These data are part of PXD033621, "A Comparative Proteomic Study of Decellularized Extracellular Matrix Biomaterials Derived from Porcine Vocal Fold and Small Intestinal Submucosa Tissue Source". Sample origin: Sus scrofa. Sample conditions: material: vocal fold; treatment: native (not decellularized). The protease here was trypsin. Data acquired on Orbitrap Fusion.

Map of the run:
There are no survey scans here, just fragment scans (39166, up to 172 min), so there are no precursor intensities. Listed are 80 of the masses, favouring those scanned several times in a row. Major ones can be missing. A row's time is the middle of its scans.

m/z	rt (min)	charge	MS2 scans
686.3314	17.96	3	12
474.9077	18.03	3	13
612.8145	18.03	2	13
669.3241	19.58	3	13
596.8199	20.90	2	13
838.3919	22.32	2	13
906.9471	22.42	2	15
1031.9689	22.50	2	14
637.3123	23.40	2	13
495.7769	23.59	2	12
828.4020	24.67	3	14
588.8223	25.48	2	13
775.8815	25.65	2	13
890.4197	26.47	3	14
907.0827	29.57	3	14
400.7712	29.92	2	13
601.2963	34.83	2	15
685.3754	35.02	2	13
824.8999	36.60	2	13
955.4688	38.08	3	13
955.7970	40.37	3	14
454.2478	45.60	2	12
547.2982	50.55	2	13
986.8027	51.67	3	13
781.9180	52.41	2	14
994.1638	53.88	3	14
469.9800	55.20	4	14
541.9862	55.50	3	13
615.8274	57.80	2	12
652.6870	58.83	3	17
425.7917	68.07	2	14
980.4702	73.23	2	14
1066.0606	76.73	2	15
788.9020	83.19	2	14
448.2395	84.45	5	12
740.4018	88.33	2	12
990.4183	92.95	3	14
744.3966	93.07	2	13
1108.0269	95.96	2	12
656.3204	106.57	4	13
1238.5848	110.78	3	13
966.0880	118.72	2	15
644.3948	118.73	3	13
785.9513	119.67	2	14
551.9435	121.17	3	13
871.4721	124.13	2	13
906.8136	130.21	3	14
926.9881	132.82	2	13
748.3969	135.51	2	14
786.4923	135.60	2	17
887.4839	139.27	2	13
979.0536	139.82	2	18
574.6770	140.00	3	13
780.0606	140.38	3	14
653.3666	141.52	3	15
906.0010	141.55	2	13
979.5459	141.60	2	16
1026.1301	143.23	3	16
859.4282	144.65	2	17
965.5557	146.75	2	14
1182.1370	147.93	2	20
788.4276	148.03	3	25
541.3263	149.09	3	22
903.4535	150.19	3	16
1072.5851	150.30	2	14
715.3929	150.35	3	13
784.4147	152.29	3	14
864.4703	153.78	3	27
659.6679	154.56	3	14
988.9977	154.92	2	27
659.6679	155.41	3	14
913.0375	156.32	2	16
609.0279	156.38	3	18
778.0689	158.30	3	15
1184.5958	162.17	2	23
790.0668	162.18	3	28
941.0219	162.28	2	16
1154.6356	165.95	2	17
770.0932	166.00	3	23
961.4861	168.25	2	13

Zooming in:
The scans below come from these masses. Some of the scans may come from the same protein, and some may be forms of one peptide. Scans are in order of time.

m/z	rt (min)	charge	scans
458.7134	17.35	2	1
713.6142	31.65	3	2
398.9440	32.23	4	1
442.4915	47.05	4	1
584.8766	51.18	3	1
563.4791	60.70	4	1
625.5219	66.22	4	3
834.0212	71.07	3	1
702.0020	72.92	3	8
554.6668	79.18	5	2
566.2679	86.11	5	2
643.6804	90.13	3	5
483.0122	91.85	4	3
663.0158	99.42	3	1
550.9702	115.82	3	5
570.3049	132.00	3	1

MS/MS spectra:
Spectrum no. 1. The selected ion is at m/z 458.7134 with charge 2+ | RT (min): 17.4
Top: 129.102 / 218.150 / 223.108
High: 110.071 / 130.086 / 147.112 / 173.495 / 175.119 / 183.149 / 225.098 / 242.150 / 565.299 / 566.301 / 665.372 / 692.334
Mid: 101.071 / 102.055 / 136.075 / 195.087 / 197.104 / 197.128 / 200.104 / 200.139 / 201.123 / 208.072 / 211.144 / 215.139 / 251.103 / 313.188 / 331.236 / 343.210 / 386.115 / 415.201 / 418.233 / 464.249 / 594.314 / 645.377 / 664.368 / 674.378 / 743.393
Fragment matches: 218.150 -> y2, 129.102 -> y1-H2O, 225.098 -> b2, 147.112 -> y1, 110.071 -> immonium H, 692.334 -> y6, 130.086 -> y1-NH3, 415.201 -> y7 2+, 102.055 -> immonium E, 386.115 -> b3, 200.139 -> y2-H2O, 201.123 -> y2-NH3, 418.233 -> y4, 197.104 -> a2
Ranked matches:
#1 SHC(cm)IAEAK (prob. 0.99)

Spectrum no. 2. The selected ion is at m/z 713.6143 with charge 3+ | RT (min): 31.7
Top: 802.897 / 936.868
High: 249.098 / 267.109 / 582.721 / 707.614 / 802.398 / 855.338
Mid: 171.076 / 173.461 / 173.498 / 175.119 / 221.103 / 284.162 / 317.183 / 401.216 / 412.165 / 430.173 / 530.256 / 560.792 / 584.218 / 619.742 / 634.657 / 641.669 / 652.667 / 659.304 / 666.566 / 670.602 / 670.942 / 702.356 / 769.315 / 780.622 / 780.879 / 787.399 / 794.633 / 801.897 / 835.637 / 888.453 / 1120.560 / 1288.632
Fragment matches: 936.868 -> y15 2+, 707.614 -> p-H2O 3+, 249.098 -> b2-H2O, 855.338 -> y14 2+, 267.109 -> b2, 401.216 -> y3, 670.942 -> y16 3+ iso1, 619.742 -> y9 2+, 769.315 -> y12 2+, 659.304 -> y5, 430.173 -> b3, 670.602 -> y16 3+, 584.218 -> b5-H2O, 175.119 -> y1, 412.165 -> b3-H2O, 787.399 -> y6, 530.256 -> y4
Ranked matches:
#1 EHYGDLADC(cm)C(cm)EKEEPER (prob. 0.99)

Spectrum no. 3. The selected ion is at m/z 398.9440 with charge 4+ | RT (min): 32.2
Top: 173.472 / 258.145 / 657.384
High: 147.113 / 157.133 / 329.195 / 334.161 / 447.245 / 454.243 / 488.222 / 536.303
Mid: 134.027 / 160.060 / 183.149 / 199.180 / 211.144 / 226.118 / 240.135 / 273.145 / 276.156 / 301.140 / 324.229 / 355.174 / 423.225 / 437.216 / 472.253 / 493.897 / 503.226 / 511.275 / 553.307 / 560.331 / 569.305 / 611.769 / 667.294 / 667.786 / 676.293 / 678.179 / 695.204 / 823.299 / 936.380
Fragment matches: -
Ranked matches: no confident match

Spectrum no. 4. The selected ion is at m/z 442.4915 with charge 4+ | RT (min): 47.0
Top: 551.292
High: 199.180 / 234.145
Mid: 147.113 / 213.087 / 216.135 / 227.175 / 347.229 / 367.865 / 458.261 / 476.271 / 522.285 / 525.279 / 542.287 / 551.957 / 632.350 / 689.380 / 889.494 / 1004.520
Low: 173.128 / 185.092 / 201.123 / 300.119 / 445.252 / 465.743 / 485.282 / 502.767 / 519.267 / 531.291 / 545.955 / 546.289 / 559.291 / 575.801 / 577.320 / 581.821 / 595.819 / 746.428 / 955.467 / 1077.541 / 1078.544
Fragment matches: 234.145 -> y2, 522.285 -> b9 2+, 476.271 -> y4, 347.229 -> y3, 147.113 -> y1, 632.350 -> b5, 458.261 -> y4-H2O, 216.135 -> y2-H2O, 551.957 -> y14 3+, 595.819 -> b10 2+, 173.128 -> a2, 577.320 -> y5, 201.123 -> b2, 519.267 -> internal SQRF, 559.291 -> internal PKADF, 485.282 -> b4
Ranked matches:
#1 LSQRFPKADFTEISK (prob. 0.99)

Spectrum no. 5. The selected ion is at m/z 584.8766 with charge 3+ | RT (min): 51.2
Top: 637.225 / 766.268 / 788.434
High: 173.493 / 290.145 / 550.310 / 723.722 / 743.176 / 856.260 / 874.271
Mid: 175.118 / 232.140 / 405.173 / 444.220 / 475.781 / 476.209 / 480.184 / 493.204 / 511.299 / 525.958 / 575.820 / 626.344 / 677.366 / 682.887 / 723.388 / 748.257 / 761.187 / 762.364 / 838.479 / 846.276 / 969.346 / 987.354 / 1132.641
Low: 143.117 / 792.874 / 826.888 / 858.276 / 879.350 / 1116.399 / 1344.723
Fragment matches: 766.268 -> y6, 637.225 -> y5, 874.271 -> b7, 856.260 -> b7-H2O, 290.145 -> y2, 743.176 -> b6-H2O, 476.209 -> y4, 987.354 -> b8, 748.257 -> y6-H2O, 405.173 -> y3, 761.187 -> b6, 175.118 -> y1, 846.276 -> a7, 969.346 -> b8-H2O, 1116.399 -> b9, 879.350 -> y7
Ranked matches:
#1 EC(cm)C(cm)HGDLLEC(cm)ADDR (prob. 0.99)

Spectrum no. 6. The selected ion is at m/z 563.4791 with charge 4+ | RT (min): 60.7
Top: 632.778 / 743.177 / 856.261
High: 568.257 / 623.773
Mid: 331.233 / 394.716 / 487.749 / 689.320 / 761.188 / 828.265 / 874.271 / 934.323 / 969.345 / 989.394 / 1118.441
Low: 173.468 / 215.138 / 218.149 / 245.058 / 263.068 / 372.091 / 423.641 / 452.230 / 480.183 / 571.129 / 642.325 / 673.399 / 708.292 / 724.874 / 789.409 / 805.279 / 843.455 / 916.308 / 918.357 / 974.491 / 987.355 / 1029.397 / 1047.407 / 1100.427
Against scan 5, this peptide measures about 498.28 Da heavier. The peaks in common include scan 5's b6, b7 and b8. Moved by the same mass: that scan's y1 to 673.399 (y6 here), y4 to 974.491 (y9 here).
Fragment matches: 632.778 -> y11 2+, 856.261 -> b7-H2O, 743.177 -> b6-H2O, 568.257 -> y10 2+, 623.773 -> y11-H2O 2+, 874.271 -> b7, 394.716 -> y7 2+, 689.320 -> y12 2+, 487.749 -> y9 2+, 331.233 -> y3, 969.345 -> b8-H2O, 761.188 -> b6, 452.230 -> y8 2+, 218.149 -> y2, 987.355 -> b8, 372.091 -> b6-H2O 2+, 673.399 -> y6, 263.068 -> a2, 571.129 -> b4-H2O, 974.491 -> y9
Ranked matches:
#1 EC(cm)C(cm)HGDLLEC(cm)ADDRADLAK (prob. 0.99)

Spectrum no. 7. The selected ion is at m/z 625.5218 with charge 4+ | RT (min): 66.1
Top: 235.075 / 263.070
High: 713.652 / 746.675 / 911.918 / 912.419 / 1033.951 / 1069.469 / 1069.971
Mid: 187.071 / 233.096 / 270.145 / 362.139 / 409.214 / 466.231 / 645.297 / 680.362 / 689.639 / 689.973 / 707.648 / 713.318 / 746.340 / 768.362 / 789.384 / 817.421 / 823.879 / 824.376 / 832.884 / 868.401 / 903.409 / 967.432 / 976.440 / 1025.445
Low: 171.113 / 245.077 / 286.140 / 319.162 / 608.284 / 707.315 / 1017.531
Fragment matches: 235.075 -> a2, 263.070 -> b2, 912.419 -> y16 2+ iso1, 713.652 -> y19 3+ iso1, 1069.971 -> y19 2+ iso1, 911.918 -> y16 2+, 1033.951 -> y18 2+, 746.675 -> y20 3+ iso1, 1069.469 -> y19 2+, 713.318 -> y19 3+, 868.401 -> y15 2+, 689.973 -> y18 3+ iso1, 768.362 -> y13 2+, 832.884 -> y14 2+, 976.440 -> y17 2+, 680.362 -> y6, 746.340 -> y20 3+, 817.421 -> y7, 689.639 -> y18 3+, 466.231 -> y4, 824.376 -> y14-NH3 2+, 903.409 -> y16-NH3 2+, 362.139 -> b3, 1025.445 -> y18-NH3 2+, 967.432 -> y17-H2O 2+, 187.071 -> internal AD, 409.214 -> y7 2+, 823.879 -> y14-H2O 2+, 1017.531 -> y9, 171.113 -> internal VA, 608.284 -> y16 3+, 245.077 -> internal DE, 319.162 -> y3, 286.140 -> internal VAD
Ranked matches:
#1 TC(cm)VADESAENC(cm)DKSIHTLFGDK (prob. 0.50)
#2 TC(cm)VADESAENC(cm)DKSLHTLFGDK (prob. 0.50)

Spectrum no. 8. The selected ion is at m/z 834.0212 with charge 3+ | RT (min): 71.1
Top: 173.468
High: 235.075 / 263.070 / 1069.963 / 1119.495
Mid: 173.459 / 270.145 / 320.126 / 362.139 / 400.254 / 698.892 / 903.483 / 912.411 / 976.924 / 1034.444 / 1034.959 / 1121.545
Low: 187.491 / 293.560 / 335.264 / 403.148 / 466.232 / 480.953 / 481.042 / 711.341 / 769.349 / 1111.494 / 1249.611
Fragment matches: 1069.963 -> y19 2+, 263.070 -> b2, 1119.495 -> y20 2+, 235.075 -> a2, 912.411 -> y16 2+, 1034.444 -> y18 2+, 320.126 -> internal FGD, 362.139 -> b3, 976.924 -> y17 2+, 711.341 -> y12 2+, 466.232 -> y4, 403.148 -> internal ADES
Ranked matches:
#1 TC(cm)VADESAEN(deam)C(cm)DKSIHTLFGDK (prob. 0.60)
#2 TC(cm)VADESAEN(deam)C(cm)DKSLHTLFGDK (prob. 0.25)

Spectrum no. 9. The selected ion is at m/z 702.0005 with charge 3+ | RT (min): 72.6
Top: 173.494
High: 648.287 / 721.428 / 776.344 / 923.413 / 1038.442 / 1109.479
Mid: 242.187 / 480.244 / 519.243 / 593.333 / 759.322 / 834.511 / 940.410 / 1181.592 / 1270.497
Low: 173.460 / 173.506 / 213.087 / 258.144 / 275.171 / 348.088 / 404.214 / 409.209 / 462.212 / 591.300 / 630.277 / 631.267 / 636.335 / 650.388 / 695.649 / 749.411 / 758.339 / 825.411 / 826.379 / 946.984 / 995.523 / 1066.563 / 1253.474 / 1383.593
Fragment matches: 1038.442 -> y8, 648.287 -> y5, 923.413 -> y7, 776.344 -> y6, 1109.479 -> y9, 721.428 -> b7, 1181.592 -> b11, 834.511 -> b8, 1270.497 -> y10, 519.243 -> y4, 759.322 -> y6-NH3, 593.333 -> internal PDPVAL, 480.244 -> internal PDPVA, 242.187 -> b2, 995.523 -> b9, 404.214 -> y3, 348.088 -> internal C(cm)AD, 650.388 -> b6, 630.277 -> y5-H2O, 213.087 -> internal PD, 758.339 -> y6-H2O, 1253.474 -> y10-NH3, 409.209 -> internal PDPV, 1066.563 -> b10, 275.171 -> y2, 462.212 -> y7 2+, 258.144 -> y2-NH3, 591.300 -> b11 2+
Ranked matches:
#1 LKPDPVALC(cm)ADFQEDEQK (prob. 0.99)

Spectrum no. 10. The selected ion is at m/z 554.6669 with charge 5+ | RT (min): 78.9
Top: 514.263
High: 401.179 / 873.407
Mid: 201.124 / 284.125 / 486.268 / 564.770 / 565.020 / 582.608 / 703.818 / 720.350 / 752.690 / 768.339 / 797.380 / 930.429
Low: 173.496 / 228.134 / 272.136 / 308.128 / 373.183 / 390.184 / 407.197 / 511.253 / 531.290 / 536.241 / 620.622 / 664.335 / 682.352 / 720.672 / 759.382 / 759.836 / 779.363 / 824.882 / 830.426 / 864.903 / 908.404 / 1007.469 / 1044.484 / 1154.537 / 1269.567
Fragment matches: 514.263 -> b4, 401.179 -> b3, 873.407 -> y14 2+, 797.380 -> b7, 582.608 -> y14 3+, 486.268 -> a4, 284.125 -> internal PAD, 752.690 -> y19 3+, 930.429 -> y15 2+, 768.339 -> y12 2+, 703.818 -> y11 2+, 511.253 -> internal PADLN, 908.404 -> y7, 620.622 -> y15 3+, 373.183 -> a3, 308.128 -> y2, 824.882 -> y13 2+, 682.352 -> b6, 390.184 -> y6 2+, 1044.484 -> y17 2+, 779.363 -> y6, 664.335 -> y5, 272.136 -> b2, 1269.567 -> y10, 1007.469 -> y8, 1154.537 -> y9, 536.241 -> y4, 407.197 -> y3, 228.134 -> internal LN, 864.903 -> y14-NH3 2+
Ranked matches:
#1 RDELPADLNPLEHDFVEDKEVC(cm)K (prob. 0.99)

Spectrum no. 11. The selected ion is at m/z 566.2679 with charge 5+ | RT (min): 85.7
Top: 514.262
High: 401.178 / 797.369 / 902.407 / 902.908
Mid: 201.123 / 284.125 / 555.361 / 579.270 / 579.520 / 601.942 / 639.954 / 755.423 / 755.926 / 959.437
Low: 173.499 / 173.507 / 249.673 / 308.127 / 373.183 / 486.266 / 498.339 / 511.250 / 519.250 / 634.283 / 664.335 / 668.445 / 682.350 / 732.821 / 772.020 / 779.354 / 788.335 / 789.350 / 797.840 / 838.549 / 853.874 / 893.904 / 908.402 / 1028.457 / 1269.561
Fragment matches: -
Ranked matches: not identified

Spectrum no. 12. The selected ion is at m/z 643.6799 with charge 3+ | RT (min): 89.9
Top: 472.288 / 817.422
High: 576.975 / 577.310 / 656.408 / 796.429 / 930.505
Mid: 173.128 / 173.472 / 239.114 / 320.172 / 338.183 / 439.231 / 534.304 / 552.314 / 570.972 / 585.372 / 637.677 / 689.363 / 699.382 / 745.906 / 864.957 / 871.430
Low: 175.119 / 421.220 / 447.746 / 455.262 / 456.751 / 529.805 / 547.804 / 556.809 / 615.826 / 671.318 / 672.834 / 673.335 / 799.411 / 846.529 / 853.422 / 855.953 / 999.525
Fragment matches: 472.288 -> y4, 817.422 -> y7, 796.429 -> y14 2+, 577.310 -> y15 3+ iso1, 656.408 -> y6, 576.975 -> y15 3+, 930.505 -> y8, 338.183 -> b3, 864.957 -> y15 2+, 173.128 -> a2, 689.363 -> y12 2+, 585.372 -> y5, 745.906 -> y13 2+, 871.430 -> b8, 439.231 -> b4, 320.172 -> b3-H2O, 534.304 -> b5-H2O, 637.677 -> p-H2O 3+, 239.114 -> internal HT, 552.314 -> b5, 699.382 -> b6, 999.525 -> b9, 615.826 -> y11 2+, 855.953 -> y15-H2O 2+, 529.805 -> y9 2+, 556.809 -> b10 2+, 547.804 -> b10-H2O 2+, 455.262 -> y4-NH3, 175.119 -> y1, 673.335 -> b12 2+ iso1, 672.834 -> b12 2+, 456.751 -> y8-H2O 2+, 799.411 -> y7-H2O, 421.220 -> b4-H2O, 853.422 -> b8-H2O
Ranked matches:
#1 SIHTLFGDKLC(cm)AIPSLR (prob. 0.99)

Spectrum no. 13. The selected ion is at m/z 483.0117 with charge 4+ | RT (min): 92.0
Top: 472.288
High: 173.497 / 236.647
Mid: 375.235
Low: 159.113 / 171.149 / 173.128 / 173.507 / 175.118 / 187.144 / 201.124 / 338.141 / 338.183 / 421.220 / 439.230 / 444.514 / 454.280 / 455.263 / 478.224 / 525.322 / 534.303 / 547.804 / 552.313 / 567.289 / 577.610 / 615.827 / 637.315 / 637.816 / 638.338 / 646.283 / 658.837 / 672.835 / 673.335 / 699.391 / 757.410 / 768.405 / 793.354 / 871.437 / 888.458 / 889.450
The same neutral mass as scan 12, in a different charge state, but 2 min later. The peaks in common include that scan's b4, b5, b6, b8, b12 2+, y1, y4 and y11 2+.
Fragment matches: 472.288 -> y4, 236.647 -> y4 2+, 375.235 -> y3, 338.183 -> b3, 534.303 -> b5-H2O, 175.118 -> y1, 454.280 -> y4-H2O, 871.437 -> b8, 673.335 -> b12 2+ iso1, 672.835 -> b12 2+, 439.230 -> b4, 173.128 -> a2, 552.313 -> b5, 455.263 -> y4-NH3, 699.391 -> b6, 637.816 -> b11 2+ iso1, 637.315 -> b11 2+, 615.827 -> y11 2+, 201.124 -> b2, 421.220 -> b4-H2O, 547.804 -> b10-H2O 2+
Ranked matches:
#1 SIHTLFGDKLC(cm)AIPSLR (prob. 0.99)

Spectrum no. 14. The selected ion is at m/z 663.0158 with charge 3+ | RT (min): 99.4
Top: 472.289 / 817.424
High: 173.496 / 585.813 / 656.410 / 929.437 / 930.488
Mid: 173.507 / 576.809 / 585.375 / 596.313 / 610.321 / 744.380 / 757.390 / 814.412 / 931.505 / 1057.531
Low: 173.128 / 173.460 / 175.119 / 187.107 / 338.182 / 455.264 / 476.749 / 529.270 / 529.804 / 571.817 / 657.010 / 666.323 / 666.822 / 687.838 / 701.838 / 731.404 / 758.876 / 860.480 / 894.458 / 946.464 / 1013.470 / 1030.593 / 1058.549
Fragment matches: -
Ranked matches: none found

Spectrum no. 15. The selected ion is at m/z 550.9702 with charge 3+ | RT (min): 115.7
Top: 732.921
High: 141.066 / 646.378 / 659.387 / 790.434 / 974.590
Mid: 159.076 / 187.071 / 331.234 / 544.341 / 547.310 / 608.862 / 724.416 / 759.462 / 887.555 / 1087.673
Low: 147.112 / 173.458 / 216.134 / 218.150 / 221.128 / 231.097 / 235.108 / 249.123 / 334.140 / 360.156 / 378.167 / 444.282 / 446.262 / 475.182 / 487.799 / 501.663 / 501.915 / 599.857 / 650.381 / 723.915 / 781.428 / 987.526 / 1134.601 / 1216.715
Fragment matches: 732.921 -> y13 2+, 659.387 -> y12 2+, 790.434 -> y14 2+, 974.590 -> y9, 646.378 -> y6, 759.462 -> y7, 608.862 -> y11 2+, 547.310 -> y5, 187.071 -> b2, 159.076 -> a2, 331.234 -> y3, 544.341 -> y10 2+, 1087.673 -> y10, 724.416 -> y13-H2O 2+ iso1, 887.555 -> y8, 723.915 -> y13-H2O 2+, 599.857 -> y11-H2O 2+, 218.150 -> y2, 147.112 -> y1, 781.428 -> y14-H2O 2+, 378.167 -> internal FTE, 216.134 -> internal SK, 221.128 -> internal FT-CO, 1216.715 -> y11, 360.156 -> internal FTE-H2O, 487.799 -> y9 2+, 446.262 -> y4, 249.123 -> internal FT, 231.097 -> internal TE, 650.381 -> y12-H2O 2+, 444.282 -> y8 2+, 334.140 -> b3
Ranked matches:
#1 ADFTEISKIVTDLAK (prob. 0.99)

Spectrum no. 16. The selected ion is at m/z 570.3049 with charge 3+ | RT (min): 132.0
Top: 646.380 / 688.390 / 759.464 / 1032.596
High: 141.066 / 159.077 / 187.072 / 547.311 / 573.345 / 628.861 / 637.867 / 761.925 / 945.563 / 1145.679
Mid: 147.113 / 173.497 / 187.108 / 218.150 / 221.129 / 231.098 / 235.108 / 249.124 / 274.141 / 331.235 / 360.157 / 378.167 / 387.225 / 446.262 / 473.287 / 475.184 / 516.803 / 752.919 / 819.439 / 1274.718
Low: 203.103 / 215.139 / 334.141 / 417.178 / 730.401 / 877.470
Compared with scan 15, the neutral mass is about 58.00 Da heavier. The peaks in common include that scan's b3, y1, y2, y3, y4, y5, y6 and y7. Shifted by that mass, divided by the ion's charge: that scan's y8 to 945.563, y8 2+ to 473.287, y9 to 1032.596, y9 2+ to 516.803, y10 to 1145.679.
Fragment matches: 1032.596 -> y9, 646.380 -> y6, 759.464 -> y7, 688.390 -> y12 2+, 761.925 -> y13 2+, 547.311 -> y5, 637.867 -> y11 2+, 187.072 -> b2, 573.345 -> y10 2+, 628.861 -> y11-H2O 2+, 159.077 -> a2, 1145.679 -> y10, 945.563 -> y8, 274.141 -> internal SK(cm), 516.803 -> y9 2+, 331.235 -> y3, 360.157 -> internal FTE-H2O, 231.098 -> internal TE, 819.439 -> y14 2+, 221.129 -> internal FT-CO, 378.167 -> internal FTE, 218.150 -> y2, 147.113 -> y1, 1274.718 -> y11, 752.919 -> y13-H2O 2+, 446.262 -> y4, 249.124 -> internal FT, 387.225 -> internal ISK(cm), 473.287 -> y8 2+, 334.141 -> b3, 417.178 -> b4-H2O, 203.103 -> internal TE-CO
Ranked matches:
#1 ADFTEISK(cm)IVTDLAK (prob. 0.75)

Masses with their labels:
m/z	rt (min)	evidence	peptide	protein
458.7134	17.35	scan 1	SHC(cm)IAEAK	ALB
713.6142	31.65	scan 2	EHYGDLADC(cm)C(cm)EKEEPER	ALB
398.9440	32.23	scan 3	no label	-
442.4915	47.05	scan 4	LSQRFPKADFTEISK	ALB
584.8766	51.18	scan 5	EC(cm)C(cm)HGDLLEC(cm)ADDR	ALB
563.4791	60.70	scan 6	EC(cm)C(cm)HGDLLEC(cm)ADDRADLAK	ALB
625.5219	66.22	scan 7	TC(cm)VADESAENC(cm)DKSIHTLFGDK (I or L uncertain)	ALB
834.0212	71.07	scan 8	TC(cm)VADESAEN(deam)C(cm)DKSIHTLFGDK (I or L uncertain)	ALB
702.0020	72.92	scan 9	LKPDPVALC(cm)ADFQEDEQK	ALB
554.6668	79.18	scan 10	RDELPADLNPLEHDFVEDKEVC(cm)K	ALB
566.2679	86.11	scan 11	no label	-
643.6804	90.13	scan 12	SIHTLFGDKLC(cm)AIPSLR	ALB
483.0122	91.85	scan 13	SIHTLFGDKLC(cm)AIPSLR	ALB
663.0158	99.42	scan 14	no label	-
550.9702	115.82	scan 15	ADFTEISKIVTDLAK	ALB
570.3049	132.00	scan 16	ADFTEISK(cm)IVTDLAK (uncertain)	ALB, if the peptide is right

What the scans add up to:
- Scans 1, 2, 4, 5, 6, 7, 8, 9, 10, 12, 13 and 15: 10 peptides of Albumin (ALB, P08835). These scans cover residues 76-122, 139-156, 242-263, 267-285 and 310-340 of its 607 residues. Scan 16 may belong here too.